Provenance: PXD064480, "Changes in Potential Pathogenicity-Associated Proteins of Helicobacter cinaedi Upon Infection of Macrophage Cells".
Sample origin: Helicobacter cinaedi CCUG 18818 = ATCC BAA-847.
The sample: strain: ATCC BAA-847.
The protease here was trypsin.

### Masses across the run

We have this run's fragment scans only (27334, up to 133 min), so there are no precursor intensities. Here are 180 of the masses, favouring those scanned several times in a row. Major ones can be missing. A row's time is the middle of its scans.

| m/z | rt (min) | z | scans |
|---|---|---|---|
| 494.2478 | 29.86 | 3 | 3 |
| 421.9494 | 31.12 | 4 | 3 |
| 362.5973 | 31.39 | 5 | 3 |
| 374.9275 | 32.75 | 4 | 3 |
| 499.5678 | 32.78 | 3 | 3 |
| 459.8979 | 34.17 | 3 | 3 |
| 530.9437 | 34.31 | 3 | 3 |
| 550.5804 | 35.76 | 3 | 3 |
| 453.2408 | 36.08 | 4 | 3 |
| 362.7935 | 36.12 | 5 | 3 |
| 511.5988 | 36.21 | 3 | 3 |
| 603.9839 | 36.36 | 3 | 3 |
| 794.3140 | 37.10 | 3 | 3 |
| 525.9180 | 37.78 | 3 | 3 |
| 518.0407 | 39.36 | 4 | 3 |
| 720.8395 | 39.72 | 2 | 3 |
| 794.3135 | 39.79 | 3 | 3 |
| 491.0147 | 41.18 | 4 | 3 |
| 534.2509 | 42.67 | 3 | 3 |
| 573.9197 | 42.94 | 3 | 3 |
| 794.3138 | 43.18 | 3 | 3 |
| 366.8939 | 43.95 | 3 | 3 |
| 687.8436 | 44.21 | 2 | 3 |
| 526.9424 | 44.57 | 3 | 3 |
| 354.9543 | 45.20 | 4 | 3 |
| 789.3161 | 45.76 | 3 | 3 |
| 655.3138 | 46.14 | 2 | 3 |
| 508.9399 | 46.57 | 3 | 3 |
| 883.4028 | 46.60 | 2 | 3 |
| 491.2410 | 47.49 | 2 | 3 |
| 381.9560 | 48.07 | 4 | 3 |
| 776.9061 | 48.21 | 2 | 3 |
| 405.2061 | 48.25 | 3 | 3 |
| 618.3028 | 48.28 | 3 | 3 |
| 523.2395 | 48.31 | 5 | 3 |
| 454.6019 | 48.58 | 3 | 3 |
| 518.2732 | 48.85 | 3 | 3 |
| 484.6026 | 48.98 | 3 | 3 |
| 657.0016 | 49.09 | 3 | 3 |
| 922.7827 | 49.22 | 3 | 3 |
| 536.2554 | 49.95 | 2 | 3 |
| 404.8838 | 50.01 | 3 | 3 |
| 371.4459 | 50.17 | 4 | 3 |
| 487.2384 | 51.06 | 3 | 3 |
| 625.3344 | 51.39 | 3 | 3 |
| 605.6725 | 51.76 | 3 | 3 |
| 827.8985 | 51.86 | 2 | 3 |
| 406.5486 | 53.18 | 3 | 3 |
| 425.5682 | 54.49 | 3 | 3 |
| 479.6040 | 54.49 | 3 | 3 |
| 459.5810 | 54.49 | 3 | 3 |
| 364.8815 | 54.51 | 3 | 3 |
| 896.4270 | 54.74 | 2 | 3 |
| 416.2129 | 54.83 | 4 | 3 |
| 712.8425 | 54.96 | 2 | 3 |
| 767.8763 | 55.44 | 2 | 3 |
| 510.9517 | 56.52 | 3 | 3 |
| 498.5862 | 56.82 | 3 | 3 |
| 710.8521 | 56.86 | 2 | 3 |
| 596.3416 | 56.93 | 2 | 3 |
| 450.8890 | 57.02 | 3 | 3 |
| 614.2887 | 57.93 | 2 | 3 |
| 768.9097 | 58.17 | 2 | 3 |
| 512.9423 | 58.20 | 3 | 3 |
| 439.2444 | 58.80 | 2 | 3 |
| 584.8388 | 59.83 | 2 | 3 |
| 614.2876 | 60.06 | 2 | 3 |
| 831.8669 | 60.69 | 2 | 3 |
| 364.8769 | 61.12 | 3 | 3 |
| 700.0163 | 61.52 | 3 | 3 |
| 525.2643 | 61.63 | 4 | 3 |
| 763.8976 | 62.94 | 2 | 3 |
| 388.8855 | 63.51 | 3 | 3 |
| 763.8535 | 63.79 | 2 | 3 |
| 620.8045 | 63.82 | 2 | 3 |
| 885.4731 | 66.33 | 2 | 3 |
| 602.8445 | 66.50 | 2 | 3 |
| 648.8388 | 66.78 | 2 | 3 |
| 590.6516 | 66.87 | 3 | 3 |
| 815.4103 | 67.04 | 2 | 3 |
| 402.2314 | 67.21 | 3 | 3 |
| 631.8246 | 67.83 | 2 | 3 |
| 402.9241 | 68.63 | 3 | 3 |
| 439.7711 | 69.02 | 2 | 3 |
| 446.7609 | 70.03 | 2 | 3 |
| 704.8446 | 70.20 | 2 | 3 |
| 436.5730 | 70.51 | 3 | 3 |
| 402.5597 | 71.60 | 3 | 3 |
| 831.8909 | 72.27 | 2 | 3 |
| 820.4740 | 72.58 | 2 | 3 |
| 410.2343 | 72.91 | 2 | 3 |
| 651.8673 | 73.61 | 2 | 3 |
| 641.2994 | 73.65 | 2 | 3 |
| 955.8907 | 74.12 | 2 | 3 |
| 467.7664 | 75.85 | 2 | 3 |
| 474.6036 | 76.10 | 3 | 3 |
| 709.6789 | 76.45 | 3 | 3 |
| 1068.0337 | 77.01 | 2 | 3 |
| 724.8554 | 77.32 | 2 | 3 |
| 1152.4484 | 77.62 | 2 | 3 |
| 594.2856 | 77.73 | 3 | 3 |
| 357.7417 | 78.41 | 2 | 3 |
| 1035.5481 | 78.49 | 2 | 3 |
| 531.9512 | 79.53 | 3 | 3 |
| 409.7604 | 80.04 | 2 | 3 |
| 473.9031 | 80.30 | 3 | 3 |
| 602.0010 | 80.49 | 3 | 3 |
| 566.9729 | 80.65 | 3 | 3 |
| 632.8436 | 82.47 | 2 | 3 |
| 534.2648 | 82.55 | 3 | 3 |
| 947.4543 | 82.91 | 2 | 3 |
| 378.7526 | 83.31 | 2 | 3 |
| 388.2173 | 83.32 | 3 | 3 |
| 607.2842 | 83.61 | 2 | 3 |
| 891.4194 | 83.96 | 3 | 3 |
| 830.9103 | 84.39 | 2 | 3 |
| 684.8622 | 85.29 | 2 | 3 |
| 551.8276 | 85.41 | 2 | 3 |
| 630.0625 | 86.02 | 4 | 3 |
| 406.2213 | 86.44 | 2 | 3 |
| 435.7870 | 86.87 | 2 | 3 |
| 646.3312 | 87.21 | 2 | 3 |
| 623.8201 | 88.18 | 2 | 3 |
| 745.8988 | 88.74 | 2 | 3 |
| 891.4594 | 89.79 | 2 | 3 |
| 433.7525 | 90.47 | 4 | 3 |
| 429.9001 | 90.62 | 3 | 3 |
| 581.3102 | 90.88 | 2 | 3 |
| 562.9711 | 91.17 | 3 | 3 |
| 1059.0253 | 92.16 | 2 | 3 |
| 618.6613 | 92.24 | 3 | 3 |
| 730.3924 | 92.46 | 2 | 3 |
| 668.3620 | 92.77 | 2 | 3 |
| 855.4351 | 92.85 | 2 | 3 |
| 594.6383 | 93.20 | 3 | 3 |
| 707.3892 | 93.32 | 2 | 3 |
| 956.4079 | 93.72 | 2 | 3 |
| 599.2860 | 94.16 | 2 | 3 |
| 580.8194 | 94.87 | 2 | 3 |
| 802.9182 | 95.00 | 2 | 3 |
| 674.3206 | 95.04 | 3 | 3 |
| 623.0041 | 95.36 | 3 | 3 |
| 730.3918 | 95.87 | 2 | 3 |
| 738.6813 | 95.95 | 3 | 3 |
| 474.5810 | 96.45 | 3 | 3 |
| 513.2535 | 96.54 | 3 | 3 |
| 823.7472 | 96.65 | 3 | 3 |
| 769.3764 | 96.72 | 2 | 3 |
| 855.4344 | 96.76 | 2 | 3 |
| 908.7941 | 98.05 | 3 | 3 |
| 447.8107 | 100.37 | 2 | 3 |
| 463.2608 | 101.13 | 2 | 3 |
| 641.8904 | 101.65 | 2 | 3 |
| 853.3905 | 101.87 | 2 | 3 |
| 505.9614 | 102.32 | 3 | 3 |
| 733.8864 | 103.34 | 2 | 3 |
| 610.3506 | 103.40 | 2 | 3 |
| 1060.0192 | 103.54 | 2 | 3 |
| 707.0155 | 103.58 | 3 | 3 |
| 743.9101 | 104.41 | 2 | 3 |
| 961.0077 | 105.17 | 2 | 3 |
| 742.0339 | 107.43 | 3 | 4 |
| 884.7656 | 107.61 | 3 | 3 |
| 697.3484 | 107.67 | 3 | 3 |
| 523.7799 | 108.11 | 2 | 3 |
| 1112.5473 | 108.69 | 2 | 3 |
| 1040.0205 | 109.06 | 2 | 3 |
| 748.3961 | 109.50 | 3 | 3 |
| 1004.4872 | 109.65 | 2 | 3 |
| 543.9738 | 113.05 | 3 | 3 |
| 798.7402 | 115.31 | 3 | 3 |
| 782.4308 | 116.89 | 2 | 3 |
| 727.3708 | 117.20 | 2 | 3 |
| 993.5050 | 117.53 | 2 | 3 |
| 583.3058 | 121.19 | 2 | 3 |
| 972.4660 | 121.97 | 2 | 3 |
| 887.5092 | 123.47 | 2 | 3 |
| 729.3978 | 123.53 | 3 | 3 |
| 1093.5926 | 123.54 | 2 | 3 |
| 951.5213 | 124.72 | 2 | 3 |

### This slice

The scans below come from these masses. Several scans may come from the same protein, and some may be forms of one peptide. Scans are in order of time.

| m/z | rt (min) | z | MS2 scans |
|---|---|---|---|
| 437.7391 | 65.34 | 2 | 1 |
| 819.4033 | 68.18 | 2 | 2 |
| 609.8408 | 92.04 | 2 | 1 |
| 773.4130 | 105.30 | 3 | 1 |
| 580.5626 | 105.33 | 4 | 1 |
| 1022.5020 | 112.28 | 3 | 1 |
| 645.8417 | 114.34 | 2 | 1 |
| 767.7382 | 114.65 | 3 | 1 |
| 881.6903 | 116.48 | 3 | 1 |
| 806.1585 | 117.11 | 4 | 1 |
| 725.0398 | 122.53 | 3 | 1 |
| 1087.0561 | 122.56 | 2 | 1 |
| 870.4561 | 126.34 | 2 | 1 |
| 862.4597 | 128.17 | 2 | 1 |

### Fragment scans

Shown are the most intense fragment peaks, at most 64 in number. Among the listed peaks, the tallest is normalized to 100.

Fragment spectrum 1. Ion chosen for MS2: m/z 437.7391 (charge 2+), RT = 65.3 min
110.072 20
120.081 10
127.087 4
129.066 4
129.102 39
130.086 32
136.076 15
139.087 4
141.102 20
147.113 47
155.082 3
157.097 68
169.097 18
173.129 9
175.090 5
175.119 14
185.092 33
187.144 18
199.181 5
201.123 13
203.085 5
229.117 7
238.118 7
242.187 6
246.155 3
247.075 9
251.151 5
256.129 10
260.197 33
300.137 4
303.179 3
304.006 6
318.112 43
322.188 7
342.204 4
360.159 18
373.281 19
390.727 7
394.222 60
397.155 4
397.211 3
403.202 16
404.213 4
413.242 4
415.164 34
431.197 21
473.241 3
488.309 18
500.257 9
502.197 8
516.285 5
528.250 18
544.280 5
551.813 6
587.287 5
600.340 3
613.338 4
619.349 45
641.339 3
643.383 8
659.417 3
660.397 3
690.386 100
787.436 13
Leading candidate: SPAMDILK (high)
Explained peaks:
110.072 20 ?
120.081 10 ?
127.087 4 ?
129.066 4 ?
129.102 39 y(1)-H2O
130.086 32 y(1)-NH3
136.076 15 ?
139.087 4 ?
141.102 20 internal-PA-CO
147.113 47 y(1)
155.082 3 ?
157.097 68 a(2)
169.097 18 internal-PA
173.129 9 ?
175.090 5 internal-AM-CO
175.119 14 ?
185.092 33 b(2)
187.144 18 ?
199.181 5 ?
201.123 13 internal-DI-CO
203.085 5 internal-AM
229.117 7 internal-DI
238.118 7 b(3)-H2O
242.187 6 y(2)-H2O
246.155 3 ?
247.075 9 internal-MD
251.151 5 ?
256.129 10 b(3)
260.197 33 y(2)
300.137 4 internal-PAM
303.179 3 ?
304.006 6 ?
318.112 43 internal-AMD
322.188 7 ?
342.204 4 internal-DIL
360.159 18 internal-MDI
373.281 19 y(3)
390.727 7 ?
394.222 60 y(7)(2+)
397.155 4 ?
397.211 3 ?
403.202 16 ?
404.213 4 ?
413.242 4 ?
415.164 34 internal-PAMD
431.197 21 internal-AMDI
473.241 3 internal-MDIL
488.309 18 y(4)
500.257 9 ?
502.197 8 b(5)
516.285 5 ?
528.250 18 internal-PAMDI
544.280 5 ?
551.813 6 ?
587.287 5 ?
600.340 3 ?
613.338 4 ?
619.349 45 y(5)
641.339 3 ?
643.383 8 ?
659.417 3 ?
660.397 3 ?
690.386 100 y(6)
787.436 13 y(7)

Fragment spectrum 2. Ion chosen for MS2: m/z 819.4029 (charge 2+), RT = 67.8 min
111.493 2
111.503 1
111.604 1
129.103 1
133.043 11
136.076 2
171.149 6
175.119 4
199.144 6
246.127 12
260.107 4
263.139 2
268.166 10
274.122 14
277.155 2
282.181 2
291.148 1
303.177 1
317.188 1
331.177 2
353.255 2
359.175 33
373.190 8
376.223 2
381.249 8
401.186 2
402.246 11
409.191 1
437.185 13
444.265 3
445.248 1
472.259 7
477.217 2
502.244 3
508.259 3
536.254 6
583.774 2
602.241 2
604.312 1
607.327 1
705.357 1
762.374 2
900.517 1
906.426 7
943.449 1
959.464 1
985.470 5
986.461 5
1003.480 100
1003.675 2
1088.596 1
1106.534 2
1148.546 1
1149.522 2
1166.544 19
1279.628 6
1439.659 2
Leading candidate: VVC[Carbamidomethyl]LYPSGGTSDVQR (high)
Explained peaks:
111.493 2 ?
111.503 1 ?
111.604 1 ?
129.103 1 ?
133.043 11 immonium C(cam)
136.076 2 immonium Y
171.149 6 a(2)
175.119 4 y(1)
199.144 6 b(2)
246.127 12 internal-C[Carbamidomethyl]L-CO
260.107 4 internal-VC[Carbamidomethyl]
263.139 2 ?
268.166 10 ?
274.122 14 internal-C[Carbamidomethyl]L
277.155 2 internal-LY
282.181 2 ?
291.148 1 ?
303.177 1 y(2)
317.188 1 ?
331.177 2 a(3)
353.255 2 ?
359.175 33 b(3)
373.190 8 internal-VC[Carbamidomethyl]L
376.223 2 ?
381.249 8 ?
401.186 2 ?
402.246 11 y(3)
409.191 1 ?
437.185 13 internal-C[Carbamidomethyl]LY
444.265 3 a(4)
445.248 1 ?
472.259 7 b(4)
477.217 2 ?
502.244 3 y(10)(2+)
508.259 3 ?
536.254 6 internal-VC[Carbamidomethyl]LY
583.774 2 y(11)(2+)
602.241 2 ?
604.312 1 ?
607.327 1 ?
705.357 1 y(6)
762.374 2 y(7)
900.517 1 ?
906.426 7 y(9)
943.449 1 ?
959.464 1 ?
985.470 5 y(10)-H2O
986.461 5 y(10)-NH3
1003.480 100 y(10)
1003.675 2 ?
1088.596 1 ?
1106.534 2 ?
1148.546 1 ?
1149.522 2 y(11)-NH3
1166.544 19 y(11)
1279.628 6 y(12)
1439.659 2 y(13)

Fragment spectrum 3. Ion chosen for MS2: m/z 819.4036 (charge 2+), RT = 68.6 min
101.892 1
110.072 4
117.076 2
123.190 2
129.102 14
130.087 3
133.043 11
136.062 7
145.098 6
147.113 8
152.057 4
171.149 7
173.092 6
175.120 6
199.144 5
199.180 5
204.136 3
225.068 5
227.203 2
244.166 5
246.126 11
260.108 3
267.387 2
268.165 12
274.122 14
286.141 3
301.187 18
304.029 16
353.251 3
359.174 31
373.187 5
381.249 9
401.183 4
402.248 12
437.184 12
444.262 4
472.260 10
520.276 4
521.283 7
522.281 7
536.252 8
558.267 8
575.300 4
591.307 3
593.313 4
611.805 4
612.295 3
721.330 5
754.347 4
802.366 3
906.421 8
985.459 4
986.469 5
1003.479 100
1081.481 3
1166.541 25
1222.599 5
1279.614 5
The same precursor as scan 2. The peaks in common include that scan's b(3), b(4), y(1), y(3), y(9), y(10), y(11) and y(12).
Leading candidate: VVC[Carbamidomethyl]LYPSGGTSDVQR (high)
Explained peaks:
101.892 1 ?
110.072 4 ?
117.076 2 ?
123.190 2 ?
129.102 14 ?
130.087 3 ?
133.043 11 immonium C(cam)
136.062 7 ?
145.098 6 ?
147.113 8 ?
152.057 4 ?
171.149 7 a(2)
173.092 6 ?
175.120 6 y(1)
199.144 5 b(2)
199.180 5 ?
204.136 3 ?
225.068 5 ?
227.203 2 ?
244.166 5 ?
246.126 11 internal-C[Carbamidomethyl]L-CO
260.108 3 internal-VC[Carbamidomethyl]
267.387 2 ?
268.165 12 ?
274.122 14 internal-C[Carbamidomethyl]L
286.141 3 ?
301.187 18 ?
304.029 16 ?
353.251 3 ?
359.174 31 b(3)
373.187 5 internal-VC[Carbamidomethyl]L
381.249 9 ?
401.183 4 ?
402.248 12 y(3)
437.184 12 internal-C[Carbamidomethyl]LY
444.262 4 a(4)
472.260 10 b(4)
520.276 4 ?
521.283 7 ?
522.281 7 ?
536.252 8 internal-VC[Carbamidomethyl]LY
558.267 8 ?
575.300 4 ?
591.307 3 ?
593.313 4 ?
611.805 4 ?
612.295 3 ?
721.330 5 ?
754.347 4 ?
802.366 3 y(8)-NH3
906.421 8 y(9)
985.459 4 y(10)-H2O
986.469 5 y(10)-NH3
1003.479 100 y(10)
1081.481 3 ?
1166.541 25 y(11)
1222.599 5 ?
1279.614 5 y(12)

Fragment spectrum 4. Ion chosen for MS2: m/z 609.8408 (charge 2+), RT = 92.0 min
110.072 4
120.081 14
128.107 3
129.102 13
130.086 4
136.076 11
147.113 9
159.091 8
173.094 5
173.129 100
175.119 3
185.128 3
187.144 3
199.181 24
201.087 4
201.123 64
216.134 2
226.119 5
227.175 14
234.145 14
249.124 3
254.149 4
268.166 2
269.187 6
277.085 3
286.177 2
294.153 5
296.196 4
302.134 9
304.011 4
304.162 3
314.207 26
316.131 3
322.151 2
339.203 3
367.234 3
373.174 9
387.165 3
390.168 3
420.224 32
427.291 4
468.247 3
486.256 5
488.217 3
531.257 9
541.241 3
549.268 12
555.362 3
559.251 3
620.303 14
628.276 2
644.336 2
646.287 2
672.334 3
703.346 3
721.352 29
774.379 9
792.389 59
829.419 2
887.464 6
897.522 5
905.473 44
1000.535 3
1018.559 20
Leading candidate: SIILATAEWSK (high)
Explained peaks:
110.072 4 ?
120.081 14 ?
128.107 3 ?
129.102 13 y(1)-H2O
130.086 4 y(1)-NH3
136.076 11 ?
147.113 9 y(1)
159.091 8 immonium W
173.094 5 internal-AT
173.129 100 a(2)
175.119 3 ?
185.128 3 internal-LA
187.144 3 ?
199.181 24 internal-II-CO
201.087 4 internal-AE
201.123 64 b(2)
216.134 2 y(2)-H2O
226.119 5 ?
227.175 14 internal-II
234.145 14 y(2)
249.124 3 ?
254.149 4 ?
268.166 2 internal-LAT-H2O
269.187 6 ?
277.085 3 ?
286.177 2 internal-LAT
294.153 5 ?
296.196 4 b(3)-H2O
302.134 9 internal-TAE
304.011 4 ?
304.162 3 ?
314.207 26 b(3)
316.131 3 internal-EW
322.151 2 ?
339.203 3 ?
367.234 3 ?
373.174 9 internal-ATAE
387.165 3 internal-AEW
390.168 3 ?
420.224 32 y(3)
427.291 4 b(4)
468.247 3 ?
486.256 5 ?
488.217 3 internal-TAEW
531.257 9 y(4)-H2O
541.241 3 ?
549.268 12 y(4)
555.362 3 ?
559.251 3 ?
620.303 14 y(5)
628.276 2 ?
644.336 2 ?
646.287 2 ?
672.334 3 ?
703.346 3 y(6)-H2O
721.352 29 y(6)
774.379 9 y(7)-H2O
792.389 59 y(7)
829.419 2 ?
887.464 6 y(8)-H2O
897.522 5 ?
905.473 44 y(8)
1000.535 3 ?
1018.559 20 y(9)

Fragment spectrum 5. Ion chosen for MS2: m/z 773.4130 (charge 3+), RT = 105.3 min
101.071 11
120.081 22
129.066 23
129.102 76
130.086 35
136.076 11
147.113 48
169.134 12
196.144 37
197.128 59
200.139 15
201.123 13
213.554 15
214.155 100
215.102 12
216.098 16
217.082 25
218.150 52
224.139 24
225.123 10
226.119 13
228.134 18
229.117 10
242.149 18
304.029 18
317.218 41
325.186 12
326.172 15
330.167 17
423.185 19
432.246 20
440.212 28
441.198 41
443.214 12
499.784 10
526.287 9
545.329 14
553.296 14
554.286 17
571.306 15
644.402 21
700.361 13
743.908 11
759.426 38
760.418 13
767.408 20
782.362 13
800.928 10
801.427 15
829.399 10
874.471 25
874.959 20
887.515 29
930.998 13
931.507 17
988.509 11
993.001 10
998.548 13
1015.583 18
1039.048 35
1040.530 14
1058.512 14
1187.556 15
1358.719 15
Leading candidate: QITDLFNKDEVQKDVLDVAK (high)
Explained peaks:
101.071 11 a(1)
120.081 22 immonium F
129.066 23 ?
129.102 76 y(1)-H2O
130.086 35 y(1)-NH3
136.076 11 ?
147.113 48 y(1)
169.134 12 ?
196.144 37 ?
197.128 59 ?
200.139 15 y(2)-H2O
201.123 13 y(2)-NH3
213.554 15 ?
214.155 100 a(2)
215.102 12 internal-DV
216.098 16 ?
217.082 25 internal-TD
218.150 52 y(2)
224.139 24 b(2)-H2O
225.123 10 b(2)-NH3
226.119 13 ?
228.134 18 internal-VQ
229.117 10 internal-DL
242.149 18 b(2)
304.029 18 ?
317.218 41 y(3)
325.186 12 b(3)-H2O
326.172 15 b(3)-NH3
330.167 17 internal-ITD
423.185 19 ?
432.246 20 y(4)
440.212 28 b(4)-H2O
441.198 41 b(4)-NH3
443.214 12 internal-DVLD
499.784 10 y(9)-NH3(2+)
526.287 9 ?
545.329 14 y(5)
553.296 14 b(5)-H2O
554.286 17 b(5)-NH3
571.306 15 b(5)
644.402 21 y(6)
700.361 13 b(6)-H2O
743.908 11 y(13)(2+)
759.426 38 y(7)
760.418 13 ?
767.408 20 precursor-H2O(3+)
782.362 13 ?
800.928 10 y(14)(2+)
801.427 15 y(14)(2+) iso1
829.399 10 b(14)-NH3(2+)
874.471 25 y(15)(2+)
874.959 20 ?
887.515 29 y(8)
930.998 13 y(16)(2+)
931.507 17 y(16)(2+) iso1
988.509 11 y(17)(2+)
993.001 10 b(17)-NH3(2+)
998.548 13 y(9)-NH3
1015.583 18 y(9)
1039.048 35 y(18)(2+)
1040.530 14 ?
1058.512 14 b(9)-NH3
1187.556 15 b(10)-NH3
1358.719 15 y(12)

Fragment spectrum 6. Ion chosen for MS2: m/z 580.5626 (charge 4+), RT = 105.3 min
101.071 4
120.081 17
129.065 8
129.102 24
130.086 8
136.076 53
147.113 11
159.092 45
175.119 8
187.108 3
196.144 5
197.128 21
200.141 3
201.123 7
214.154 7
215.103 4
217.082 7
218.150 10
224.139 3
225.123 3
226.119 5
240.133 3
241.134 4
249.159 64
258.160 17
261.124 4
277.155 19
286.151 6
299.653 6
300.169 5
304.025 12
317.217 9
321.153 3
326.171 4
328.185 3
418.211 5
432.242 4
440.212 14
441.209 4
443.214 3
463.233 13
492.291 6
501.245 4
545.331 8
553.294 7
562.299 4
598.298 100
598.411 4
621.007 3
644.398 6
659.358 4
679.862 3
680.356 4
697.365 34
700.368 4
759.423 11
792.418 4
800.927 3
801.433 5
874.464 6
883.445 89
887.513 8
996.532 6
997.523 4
Leading candidate: QITDLFNKDEVQKDVLDVAK as its M+1 isotope (high)
Explained peaks:
101.071 4 a(1)
120.081 17 immonium F
129.065 8 ?
129.102 24 y(1)-H2O
130.086 8 y(1)-NH3
136.076 53 ?
147.113 11 y(1)
159.092 45 ?
175.119 8 ?
187.108 3 ?
196.144 5 ?
197.128 21 ?
200.141 3 y(2)-H2O
201.123 7 y(2)-NH3
214.154 7 a(2)
215.103 4 ?
217.082 7 ?
218.150 10 y(2)
224.139 3 b(2)-H2O
225.123 3 b(2)-NH3
226.119 5 ?
240.133 3 ?
241.134 4 ?
249.159 64 ?
258.160 17 ?
261.124 4 ?
277.155 19 ?
286.151 6 ?
299.653 6 ?
300.169 5 ?
304.025 12 ?
317.217 9 y(3)
321.153 3 ?
326.171 4 b(3)-NH3
328.185 3 internal-DVL
418.211 5 ?
432.242 4 y(4)
440.212 14 b(4)-H2O
441.209 4 ?
443.214 3 internal-DVLD
463.233 13 ?
492.291 6 ?
501.245 4 ?
545.331 8 y(5)
553.294 7 b(5)-H2O
562.299 4 ?
598.298 100 ?
598.411 4 ?
621.007 3 y(16)(3+)
644.398 6 y(6)
659.358 4 y(17)(3+)
679.862 3 y(12)(2+)
680.356 4 ?
697.365 34 ?
700.368 4 b(6)-H2O
759.423 11 y(7)
792.418 4 y(14)-NH3(2+)
800.927 3 y(14)(2+)
801.433 5 y(14)(2+) iso1
874.464 6 y(15)(2+)
883.445 89 ?
887.513 8 y(8)
996.532 6 ?
997.523 4 ?

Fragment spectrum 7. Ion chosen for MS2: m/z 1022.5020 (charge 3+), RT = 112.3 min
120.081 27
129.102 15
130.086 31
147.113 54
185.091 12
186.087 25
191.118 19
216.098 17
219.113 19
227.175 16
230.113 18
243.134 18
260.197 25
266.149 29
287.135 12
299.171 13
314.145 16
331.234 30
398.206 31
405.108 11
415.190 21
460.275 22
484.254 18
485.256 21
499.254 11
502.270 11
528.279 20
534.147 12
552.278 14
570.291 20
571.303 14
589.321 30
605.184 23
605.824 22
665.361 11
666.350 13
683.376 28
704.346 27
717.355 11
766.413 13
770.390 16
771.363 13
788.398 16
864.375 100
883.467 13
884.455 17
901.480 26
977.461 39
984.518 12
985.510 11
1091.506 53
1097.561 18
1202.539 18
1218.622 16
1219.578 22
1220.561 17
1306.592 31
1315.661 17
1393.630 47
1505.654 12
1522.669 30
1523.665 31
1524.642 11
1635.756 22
Leading candidate: FAPSVNTALTQGQILESSQNIC[Carbamidomethyl]DEEAIK as its M+2 isotope (fairly high)
Explained peaks:
120.081 27 immonium F
129.102 15 y(1)-H2O
130.086 31 y(1)-NH3
147.113 54 y(1)
185.091 12 internal-PS
186.087 25 internal-QG
191.118 19 a(2)
216.098 17 internal-NT
219.113 19 b(2)
227.175 16 internal-IL
230.113 18 internal-TQ
243.134 18 internal-LE
260.197 25 y(2)
266.149 29 ?
287.135 12 internal-NTA
299.171 13 internal-GQI
314.145 16 internal-QGQ
331.234 30 y(3)
398.206 31 internal-PSVN
405.108 11 internal-C[Carbamidomethyl]DE
415.190 21 internal-TQGQ
460.275 22 y(4)
484.254 18 b(5)-H2O
485.256 21 ?
499.254 11 internal-PSVNT
502.270 11 b(5)
528.279 20 ?
534.147 12 internal-C[Carbamidomethyl]DEE
552.278 14 ?
570.291 20 internal-PSVNTA
571.303 14 y(5)-H2O
589.321 30 y(5)
605.184 23 ?
605.824 22 ?
665.361 11 ?
666.350 13 ?
683.376 28 ?
704.346 27 y(6)
717.355 11 b(7)
766.413 13 ?
770.390 16 b(8)-H2O
771.363 13 b(8)-NH3
788.398 16 b(8)
864.375 100 y(7)
883.467 13 b(9)-H2O
884.455 17 b(9)-NH3
901.480 26 b(9)
977.461 39 y(8)
984.518 12 b(10)-H2O
985.510 11 b(10)-NH3
1091.506 53 y(9)
1097.561 18 ?
1202.539 18 y(10)-NH3
1218.622 16 ?
1219.578 22 y(10)
1220.561 17 ?
1306.592 31 y(11)
1315.661 17 b(13)
1393.630 47 y(12)
1505.654 12 y(13)-NH3
1522.669 30 y(13)
1523.665 31 y(13) iso1
1524.642 11 ?
1635.756 22 y(14)

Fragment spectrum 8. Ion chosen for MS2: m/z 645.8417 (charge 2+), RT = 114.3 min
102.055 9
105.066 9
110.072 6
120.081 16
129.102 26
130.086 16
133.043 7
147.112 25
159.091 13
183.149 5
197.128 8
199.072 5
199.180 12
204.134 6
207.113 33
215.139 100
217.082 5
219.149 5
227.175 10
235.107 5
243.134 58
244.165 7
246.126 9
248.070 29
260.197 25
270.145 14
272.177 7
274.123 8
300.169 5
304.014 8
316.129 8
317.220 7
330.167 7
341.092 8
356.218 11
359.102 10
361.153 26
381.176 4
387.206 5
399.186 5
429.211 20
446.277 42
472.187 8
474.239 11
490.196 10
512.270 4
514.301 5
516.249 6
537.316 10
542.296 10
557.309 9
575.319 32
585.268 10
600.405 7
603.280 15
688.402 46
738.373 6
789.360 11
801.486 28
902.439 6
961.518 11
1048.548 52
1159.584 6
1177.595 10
Leading candidate: LESC[Carbamidomethyl]IIEWLK (high)
Explained peaks:
102.055 9 immonium E
105.066 9 ?
110.072 6 ?
120.081 16 ?
129.102 26 y(1)-H2O
130.086 16 y(1)-NH3
133.043 7 immonium C(cam)
147.112 25 y(1)
159.091 13 immonium W
183.149 5 ?
197.128 8 ?
199.072 5 internal-ES-H2O
199.180 12 internal-II-CO
204.134 6 ?
207.113 33 ?
215.139 100 a(2)
217.082 5 internal-ES
219.149 5 ?
227.175 10 internal-II
235.107 5 ?
243.134 58 b(2)
244.165 7 ?
246.126 9 internal-C[Carbamidomethyl]I-CO
248.070 29 internal-SC[Carbamidomethyl]
260.197 25 y(2)
270.145 14 ?
272.177 7 internal-WL-CO
274.123 8 internal-C[Carbamidomethyl]I
300.169 5 internal-WL
304.014 8 ?
316.129 8 internal-EW
317.220 7 ?
330.167 7 b(3)
341.092 8 ?
356.218 11 internal-IIE
359.102 10 ?
361.153 26 internal-SC[Carbamidomethyl]I
381.176 4 ?
387.206 5 internal-C[Carbamidomethyl]II
399.186 5 ?
429.211 20 internal-IEW
446.277 42 y(3)
472.187 8 b(4)-H2O
474.239 11 internal-SC[Carbamidomethyl]II
490.196 10 b(4)
512.270 4 ?
514.301 5 ?
516.249 6 internal-C[Carbamidomethyl]IIE
537.316 10 ?
542.296 10 internal-IIEW
557.309 9 y(4)-H2O
575.319 32 y(4)
585.268 10 b(5)-H2O
600.405 7 ?
603.280 15 b(5)
688.402 46 y(5)
738.373 6 ?
789.360 11 ?
801.486 28 y(6)
902.439 6 ?
961.518 11 y(7)
1048.548 52 y(8)
1159.584 6 y(9)-H2O
1177.595 10 y(9)

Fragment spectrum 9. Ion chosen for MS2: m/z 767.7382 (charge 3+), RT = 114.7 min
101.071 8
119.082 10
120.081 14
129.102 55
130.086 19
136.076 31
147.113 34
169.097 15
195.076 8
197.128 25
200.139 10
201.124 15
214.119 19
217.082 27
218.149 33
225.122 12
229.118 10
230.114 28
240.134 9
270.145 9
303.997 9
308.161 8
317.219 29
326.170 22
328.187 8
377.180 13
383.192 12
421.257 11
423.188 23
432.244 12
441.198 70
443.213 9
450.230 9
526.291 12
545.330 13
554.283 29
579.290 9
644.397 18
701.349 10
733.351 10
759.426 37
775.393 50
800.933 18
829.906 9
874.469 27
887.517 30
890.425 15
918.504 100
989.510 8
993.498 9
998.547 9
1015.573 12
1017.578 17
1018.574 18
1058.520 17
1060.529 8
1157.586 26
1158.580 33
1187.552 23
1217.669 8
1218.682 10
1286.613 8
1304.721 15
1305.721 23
Against scan 5, this peptide measures about 17.02 Da lighter. Shared peaks include scan 5's y(4), y(5), y(6), y(7), y(8), y(9), y(14)(2+) and y(15)(2+). Moved by the same mass: scan 5's b(2) to 225.122, b(5) to 554.283.
Leading candidate: [Gln->pyro-Glu]-QITDLFNKDEVQKDVLDVAK (high)
Explained peaks:
101.071 8 immonium Q
119.082 10 ?
120.081 14 immonium F
129.102 55 y(1)-H2O
130.086 19 y(1)-NH3
136.076 31 ?
147.113 34 y(1)
169.097 15 ?
195.076 8 ?
197.128 25 a(2)
200.139 10 y(2)-H2O
201.124 15 y(2)-NH3
214.119 19 ?
217.082 27 internal-TD
218.149 33 y(2)
225.122 12 b(2)
229.118 10 internal-DL
230.114 28 ?
240.134 9 ?
270.145 9 ?
303.997 9 ?
308.161 8 b(3)-H2O
317.219 29 y(3)
326.170 22 b(3)
328.187 8 internal-DVL
377.180 13 ?
383.192 12 ?
421.257 11 ?
423.188 23 b(4)-H2O
432.244 12 y(4)
441.198 70 b(4)
443.213 9 internal-DVLD
450.230 9 ?
526.291 12 ?
545.330 13 y(5)
554.283 29 b(5)
579.290 9 ?
644.397 18 y(6)
701.349 10 b(6)
733.351 10 ?
759.426 37 y(7)
775.393 50 ?
800.933 18 y(14)(2+)
829.906 9 ?
874.469 27 y(15)(2+)
887.517 30 y(8)
890.425 15 ?
918.504 100 ?
989.510 8 ?
993.498 9 ?
998.547 9 y(9)-NH3
1015.573 12 y(9)
1017.578 17 ?
1018.574 18 ?
1058.520 17 b(9)
1060.529 8 ?
1157.586 26 ?
1158.580 33 ?
1187.552 23 b(10)
1217.669 8 ?
1218.682 10 ?
1286.613 8 b(11)
1304.721 15 ?
1305.721 23 ?

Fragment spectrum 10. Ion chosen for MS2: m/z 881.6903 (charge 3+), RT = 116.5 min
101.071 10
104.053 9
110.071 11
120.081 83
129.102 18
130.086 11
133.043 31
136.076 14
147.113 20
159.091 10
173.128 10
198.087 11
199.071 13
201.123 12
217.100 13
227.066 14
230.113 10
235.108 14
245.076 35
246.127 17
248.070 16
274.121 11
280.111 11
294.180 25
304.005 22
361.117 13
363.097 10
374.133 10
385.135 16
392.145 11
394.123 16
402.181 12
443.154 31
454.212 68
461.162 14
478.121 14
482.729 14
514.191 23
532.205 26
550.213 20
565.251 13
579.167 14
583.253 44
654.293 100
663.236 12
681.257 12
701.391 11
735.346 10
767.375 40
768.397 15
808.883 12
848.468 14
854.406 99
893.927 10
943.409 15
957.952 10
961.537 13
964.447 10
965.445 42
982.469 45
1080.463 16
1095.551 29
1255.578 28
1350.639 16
Leading candidate: EDFSAMSC[Carbamidomethyl]DDTQC[Carbamidomethyl]LQSIAEC[Carbamidomethyl]FK as its M+1 isotope (high)
Explained peaks:
101.071 10 immonium Q
104.053 9 immonium M
110.071 11 ?
120.081 83 immonium F
129.102 18 y(1)-H2O
130.086 11 y(1)-NH3
133.043 31 immonium C(cam)
136.076 14 ?
147.113 20 y(1)
159.091 10 ?
173.128 10 internal-SI-CO
198.087 11 ?
199.071 13 ?
201.123 12 internal-SI
217.100 13 ?
227.066 14 b(2)-H2O
230.113 10 internal-TQ
235.108 14 internal-FS
245.076 35 b(2)
246.127 17 internal-C[Carbamidomethyl]L-CO
248.070 16 internal-SC[Carbamidomethyl]
274.121 11 internal-C[Carbamidomethyl]L
280.111 11 ?
294.180 25 y(2)
304.005 22 ?
361.117 13 internal-AEC[Carbamidomethyl]
363.097 10 internal-SC[Carbamidomethyl]D
374.133 10 b(3)-H2O
385.135 16 ?
392.145 11 b(3)
394.123 16 ?
402.181 12 internal-QC[Carbamidomethyl]L
443.154 31 ?
454.212 68 y(3)
461.162 14 b(4)-H2O
478.121 14 internal-SC[Carbamidomethyl]DD
482.729 14 y(8)-H2O(2+)
514.191 23 ?
532.205 26 b(5)-H2O
550.213 20 b(5)
565.251 13 ?
579.167 14 ?
583.253 44 y(4)
654.293 100 y(5)
663.236 12 ?
681.257 12 b(6)
701.391 11 ?
735.346 10 ?
767.375 40 y(6)
768.397 15 ?
808.883 12 ?
848.468 14 ?
854.406 99 y(7)
893.927 10 ?
943.409 15 ?
957.952 10 ?
961.537 13 ?
964.447 10 y(8)-H2O
965.445 42 y(8)-NH3
982.469 45 y(8)
1080.463 16 ?
1095.551 29 y(9)
1255.578 28 y(10)
1350.639 16 ?

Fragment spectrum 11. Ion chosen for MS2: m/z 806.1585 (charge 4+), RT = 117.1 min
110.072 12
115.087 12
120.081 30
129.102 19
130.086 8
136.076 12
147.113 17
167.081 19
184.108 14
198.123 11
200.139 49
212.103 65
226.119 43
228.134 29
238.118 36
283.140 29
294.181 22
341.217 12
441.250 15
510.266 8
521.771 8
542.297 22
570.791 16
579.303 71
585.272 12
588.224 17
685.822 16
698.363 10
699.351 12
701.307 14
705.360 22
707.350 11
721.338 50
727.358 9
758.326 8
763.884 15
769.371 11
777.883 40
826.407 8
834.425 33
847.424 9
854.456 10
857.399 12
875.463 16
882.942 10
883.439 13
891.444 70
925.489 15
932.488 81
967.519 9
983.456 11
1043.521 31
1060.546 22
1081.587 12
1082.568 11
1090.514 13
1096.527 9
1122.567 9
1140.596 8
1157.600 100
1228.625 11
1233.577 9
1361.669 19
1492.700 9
Leading candidate: DDNKDLGVTFQHAILNPNAPQGGLYTFFK as its M+1 isotope (high)
Explained peaks:
110.072 12 immonium H
115.087 12 ?
120.081 30 immonium F
129.102 19 y(1)-H2O
130.086 8 y(1)-NH3
136.076 12 immonium Y
147.113 17 y(1)
167.081 19 ?
184.108 14 internal-NP-CO
198.123 11 internal-PQ-CO
200.139 49 internal-LN-CO
212.103 65 internal-NP
226.119 43 internal-PQ
228.134 29 internal-LN
238.118 36 ?
283.140 29 internal-PNA
294.181 22 y(2)
341.217 12 internal-ILN
441.250 15 y(3)
510.266 8 ?
521.771 8 y(9)-H2O(2+)
542.297 22 y(4)
570.791 16 y(10)-NH3(2+)
579.303 71 y(10)(2+)
585.272 12 ?
588.224 17 b(5)
685.822 16 b(12)(2+)
698.363 10 ?
699.351 12 ?
701.307 14 b(6)
705.360 22 y(5)
707.350 11 ?
721.338 50 b(13)(2+)
727.358 9 ?
758.326 8 b(7)
763.884 15 ?
769.371 11 b(14)-NH3(2+)
777.883 40 b(14)(2+)
826.407 8 ?
834.425 33 b(15)(2+)
847.424 9 ?
854.456 10 ?
857.399 12 b(8)
875.463 16 y(7)
882.942 10 ?
883.439 13 ?
891.444 70 b(16)(2+)
925.489 15 ?
932.488 81 y(8)
967.519 9 ?
983.456 11 ?
1043.521 31 y(9)-NH3
1060.546 22 y(9)
1081.587 12 ?
1082.568 11 ?
1090.514 13 ?
1096.527 9 ?
1122.567 9 ?
1140.596 8 ?
1157.600 100 y(10)
1228.625 11 y(11)
1233.577 9 b(11)
1361.669 19 ?
1492.700 9 ?

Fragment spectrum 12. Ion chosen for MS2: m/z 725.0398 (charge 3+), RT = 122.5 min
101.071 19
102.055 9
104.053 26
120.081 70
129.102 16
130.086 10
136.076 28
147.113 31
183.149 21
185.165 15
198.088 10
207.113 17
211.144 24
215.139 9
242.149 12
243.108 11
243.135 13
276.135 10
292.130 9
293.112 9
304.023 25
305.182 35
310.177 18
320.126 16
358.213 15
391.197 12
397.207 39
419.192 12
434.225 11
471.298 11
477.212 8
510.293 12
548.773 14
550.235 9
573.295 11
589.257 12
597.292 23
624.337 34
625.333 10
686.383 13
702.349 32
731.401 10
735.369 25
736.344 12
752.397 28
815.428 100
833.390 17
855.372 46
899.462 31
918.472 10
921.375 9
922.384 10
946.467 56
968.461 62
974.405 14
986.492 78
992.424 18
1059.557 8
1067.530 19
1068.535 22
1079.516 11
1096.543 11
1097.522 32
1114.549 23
Leading candidate: LPLFSQEMLQSFQNLSYK (high)
Explained peaks:
101.071 19 immonium Q
102.055 9 immonium E
104.053 26 immonium M
120.081 70 immonium F
129.102 16 y(1)-H2O
130.086 10 y(1)-NH3
136.076 28 immonium Y
147.113 31 y(1)
183.149 21 a(2)
185.165 15 ?
198.088 10 ?
207.113 17 ?
211.144 24 b(2)
215.139 9 ?
242.149 12 internal-LQ
243.108 11 internal-QN
243.135 13 ?
276.135 10 internal-FQ
292.130 9 ?
293.112 9 ?
304.023 25 ?
305.182 35 ?
310.177 18 y(2)
320.126 16 ?
358.213 15 internal-PLF
391.197 12 ?
397.207 39 y(3)
419.192 12 ?
434.225 11 ?
471.298 11 b(4)
477.212 8 internal-SFQN
510.293 12 y(4)
548.773 14 y(9)-H2O(2+)
550.235 9 ?
573.295 11 ?
589.257 12 ?
597.292 23 ?
624.337 34 y(5)
625.333 10 ?
686.383 13 b(6)
702.349 32 internal-PLFSQE
731.401 10 ?
735.369 25 y(6)-NH3
736.344 12 ?
752.397 28 y(6)
815.428 100 b(7)
833.390 17 ?
855.372 46 ?
899.462 31 y(7)
918.472 10 a(8)
921.375 9 ?
922.384 10 ?
946.467 56 b(8)
968.461 62 ?
974.405 14 ?
986.492 78 y(8)
992.424 18 ?
1059.557 8 b(9)
1067.530 19 ?
1068.535 22 ?
1079.516 11 ?
1096.543 11 y(9)-H2O
1097.522 32 y(9)-NH3
1114.549 23 y(9)

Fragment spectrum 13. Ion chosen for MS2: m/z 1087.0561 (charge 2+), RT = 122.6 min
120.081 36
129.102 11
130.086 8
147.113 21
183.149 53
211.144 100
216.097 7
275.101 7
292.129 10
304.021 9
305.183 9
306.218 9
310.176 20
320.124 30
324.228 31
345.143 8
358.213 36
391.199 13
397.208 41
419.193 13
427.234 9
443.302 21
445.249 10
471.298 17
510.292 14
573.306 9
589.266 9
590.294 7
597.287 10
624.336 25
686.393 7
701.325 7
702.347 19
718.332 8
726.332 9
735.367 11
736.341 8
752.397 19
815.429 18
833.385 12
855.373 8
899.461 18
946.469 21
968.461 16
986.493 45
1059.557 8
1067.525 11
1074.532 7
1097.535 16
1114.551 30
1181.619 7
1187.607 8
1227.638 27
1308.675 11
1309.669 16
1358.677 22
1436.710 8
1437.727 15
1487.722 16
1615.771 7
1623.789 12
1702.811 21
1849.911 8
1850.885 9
Same neutral mass as scan 12, at another charge and at about the same time. The peaks in common include that scan's y(2), y(3), y(4), y(5), y(6), y(7), y(8) and y(9).
Leading candidate: LPLFSQEMLQSFQNLSYK (high)
Explained peaks:
120.081 36 immonium F
129.102 11 y(1)-H2O
130.086 8 y(1)-NH3
147.113 21 y(1)
183.149 53 a(2)
211.144 100 b(2)
216.097 7 internal-SQ
275.101 7 ?
292.129 10 ?
304.021 9 ?
305.183 9 ?
306.218 9 b(3)-H2O
310.176 20 y(2)
320.124 30 ?
324.228 31 b(3)
345.143 8 internal-SQE
358.213 36 internal-PLF
391.199 13 ?
397.208 41 y(3)
419.193 13 ?
427.234 9 ?
443.302 21 a(4)
445.249 10 ?
471.298 17 b(4)
510.292 14 y(4)
573.306 9 internal-PLFSQ
589.266 9 ?
590.294 7 ?
597.287 10 ?
624.336 25 y(5)
686.393 7 b(6)
701.325 7 ?
702.347 19 internal-PLFSQE
718.332 8 ?
726.332 9 ?
735.367 11 y(6)-NH3
736.341 8 ?
752.397 19 y(6)
815.429 18 b(7)
833.385 12 ?
855.373 8 ?
899.461 18 y(7)
946.469 21 b(8)
968.461 16 ?
986.493 45 y(8)
1059.557 8 b(9)
1067.525 11 ?
1074.532 7 ?
1097.535 16 y(9)-NH3
1114.551 30 y(9)
1181.619 7 ?
1187.607 8 b(10)
1227.638 27 y(10)
1308.675 11 ?
1309.669 16 ?
1358.677 22 y(11)
1436.710 8 ?
1437.727 15 ?
1487.722 16 y(12)
1615.771 7 y(13)
1623.789 12 ?
1702.811 21 y(14)
1849.911 8 ?
1850.885 9 ?

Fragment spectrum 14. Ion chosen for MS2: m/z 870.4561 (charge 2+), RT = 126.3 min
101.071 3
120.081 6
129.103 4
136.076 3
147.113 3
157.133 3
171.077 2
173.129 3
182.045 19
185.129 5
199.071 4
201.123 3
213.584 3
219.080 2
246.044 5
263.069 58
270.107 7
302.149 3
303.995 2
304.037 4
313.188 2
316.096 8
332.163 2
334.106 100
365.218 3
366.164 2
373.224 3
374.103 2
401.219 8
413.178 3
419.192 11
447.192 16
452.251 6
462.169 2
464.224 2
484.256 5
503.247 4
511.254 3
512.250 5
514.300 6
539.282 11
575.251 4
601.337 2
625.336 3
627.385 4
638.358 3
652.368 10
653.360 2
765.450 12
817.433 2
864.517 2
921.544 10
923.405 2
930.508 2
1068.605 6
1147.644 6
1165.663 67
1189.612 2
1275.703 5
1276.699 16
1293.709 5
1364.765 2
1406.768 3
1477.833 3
Leading candidate: DM[Oxidation]ALQPFGVLLSSFAK (high)
Explained peaks:
101.071 3 immonium Q
120.081 6 immonium F
129.103 4 y(1)-H2O
136.076 3 ?
147.113 3 y(1)
157.133 3 internal-AL-CO
171.077 2 ?
173.129 3 ?
182.045 19 ?
185.129 5 internal-AL
199.071 4 b(2)-CH4SO
201.123 3 y(2)-NH3
213.584 3 ?
219.080 2 internal-M[Oxidation]A
246.044 5 ?
263.069 58 b(2)
270.107 7 b(3)-CH4SO
302.149 3 internal-PFG
303.995 2 ?
304.037 4 ?
313.188 2 internal-ALQ
316.096 8 b(3)-H2O
332.163 2 internal-M[Oxidation]AL
334.106 100 b(3)
365.218 3 y(3)
366.164 2 ?
373.224 3 ?
374.103 2 ?
401.219 8 internal-PFGV
413.178 3 ?
419.192 11 ?
447.192 16 b(4)
452.251 6 y(4)
462.169 2 ?
464.224 2 ?
484.256 5 ?
503.247 4 ?
511.254 3 b(5)-CH4SO
512.250 5 ?
514.300 6 internal-PFGVL
539.282 11 y(5)
575.251 4 b(5)
601.337 2 ?
625.336 3 ?
627.385 4 internal-PFGVLL
638.358 3 y(12)-H2O(2+)
652.368 10 y(6)
653.360 2 ?
765.450 12 y(7)
817.433 2 ?
864.517 2 y(8)
921.544 10 y(9)
923.405 2 ?
930.508 2 ?
1068.605 6 y(10)
1147.644 6 y(11)-H2O
1165.663 67 y(11)
1189.612 2 ?
1275.703 5 y(12)-H2O
1276.699 16 y(12)-NH3
1293.709 5 y(12)
1364.765 2 ?
1406.768 3 ?
1477.833 3 y(14)

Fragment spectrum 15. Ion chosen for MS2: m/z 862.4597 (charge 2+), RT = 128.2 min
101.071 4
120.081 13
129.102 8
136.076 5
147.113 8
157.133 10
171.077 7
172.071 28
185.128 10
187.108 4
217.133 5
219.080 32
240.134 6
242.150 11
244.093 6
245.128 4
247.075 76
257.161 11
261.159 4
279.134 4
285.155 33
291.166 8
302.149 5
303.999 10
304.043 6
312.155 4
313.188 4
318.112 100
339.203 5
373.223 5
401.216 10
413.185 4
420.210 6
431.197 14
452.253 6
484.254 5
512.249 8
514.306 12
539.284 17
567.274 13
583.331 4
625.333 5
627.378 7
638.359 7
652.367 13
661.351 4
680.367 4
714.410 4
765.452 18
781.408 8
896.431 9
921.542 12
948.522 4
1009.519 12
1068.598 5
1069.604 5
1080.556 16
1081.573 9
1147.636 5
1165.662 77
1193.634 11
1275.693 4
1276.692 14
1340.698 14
Compared with scan 14, the neutral mass is about 15.99 Da lighter. Shared peaks include that scan's y(1), y(4), y(5), y(6), y(7), y(9) and y(11). Shifted by that mass: scan 14's b(2) to 247.075, b(3) to 318.112, b(4) to 431.197.
Leading candidate: DMALQPFGVLLSSFAK (high)
Explained peaks:
101.071 4 immonium Q
120.081 13 immonium F
129.102 8 y(1)-H2O
136.076 5 ?
147.113 8 y(1)
157.133 10 internal-AL-CO
171.077 7 ?
172.071 28 ?
185.128 10 internal-AL
187.108 4 ?
217.133 5 internal-PF-CO
219.080 32 a(2)
240.134 6 ?
242.150 11 internal-LQ
244.093 6 ?
245.128 4 internal-PF
247.075 76 b(2)
257.161 11 ?
261.159 4 ?
279.134 4 ?
285.155 33 ?
291.166 8 ?
302.149 5 internal-PFG
303.999 10 ?
304.043 6 ?
312.155 4 ?
313.188 4 internal-ALQ
318.112 100 b(3)
339.203 5 internal-LQP
373.223 5 ?
401.216 10 internal-PFGV
413.185 4 b(4)-H2O
420.210 6 ?
431.197 14 b(4)
452.253 6 y(4)
484.254 5 ?
512.249 8 ?
514.306 12 internal-PFGVL
539.284 17 y(5)
567.274 13 ?
583.331 4 y(11)(2+)
625.333 5 ?
627.378 7 ?
638.359 7 y(12)-H2O(2+)
652.367 13 y(6)
661.351 4 ?
680.367 4 ?
714.410 4 ?
765.452 18 y(7)
781.408 8 ?
896.431 9 ?
921.542 12 y(9)
948.522 4 ?
1009.519 12 ?
1068.598 5 ?
1069.604 5 ?
1080.556 16 ?
1081.573 9 ?
1147.636 5 ?
1165.662 77 y(11)
1193.634 11 ?
1275.693 4 ?
1276.692 14 y(12)-NH3
1340.698 14 ?

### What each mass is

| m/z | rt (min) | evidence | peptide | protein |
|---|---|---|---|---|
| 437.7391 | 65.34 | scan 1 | SPAMDILK | thrC |
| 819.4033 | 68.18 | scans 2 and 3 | VVC[Carbamidomethyl]LYPSGGTSDVQR | thrC |
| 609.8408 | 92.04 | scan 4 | SIILATAEWSK | thrC |
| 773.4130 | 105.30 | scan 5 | QITDLFNKDEVQKDVLDVAK | thrC |
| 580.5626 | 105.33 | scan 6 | QITDLFNKDEVQKDVLDVAK as its M+1 isotope | thrC |
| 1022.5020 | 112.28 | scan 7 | FAPSVNTALTQGQILESSQNIC[Carbamidomethyl]DEEAIK as its M+2 isotope | thrC |
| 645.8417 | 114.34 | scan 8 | LESC[Carbamidomethyl]IIEWLK | thrC |
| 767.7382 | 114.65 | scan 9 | [Gln->pyro-Glu]-QITDLFNKDEVQKDVLDVAK | thrC |
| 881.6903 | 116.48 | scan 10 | EDFSAMSC[Carbamidomethyl]DDTQC[Carbamidomethyl]LQSIAEC[Carbamidomethyl]FK as its M+1 isotope | thrC |
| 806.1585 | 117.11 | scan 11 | DDNKDLGVTFQHAILNPNAPQGGLYTFFK as its M+1 isotope | thrC |
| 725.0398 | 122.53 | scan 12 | LPLFSQEMLQSFQNLSYK | thrC |
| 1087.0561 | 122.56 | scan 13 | LPLFSQEMLQSFQNLSYK | thrC |
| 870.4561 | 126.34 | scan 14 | DM[Oxidation]ALQPFGVLLSSFAK | thrC |
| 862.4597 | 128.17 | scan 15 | DMALQPFGVLLSSFAK | thrC |

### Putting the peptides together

- Scans 1, 2, 3, 4, 5, 6, 7, 8, 9, 10, 11, 12, 13, 14 and 15: 10 peptides of Threonine synthase (thrC, A0AAI8MLT5). These scans cover residues 9-55, 115-130, 162-176, 319-326, 368-389, 417-455 and 468-497 of its 499 residues.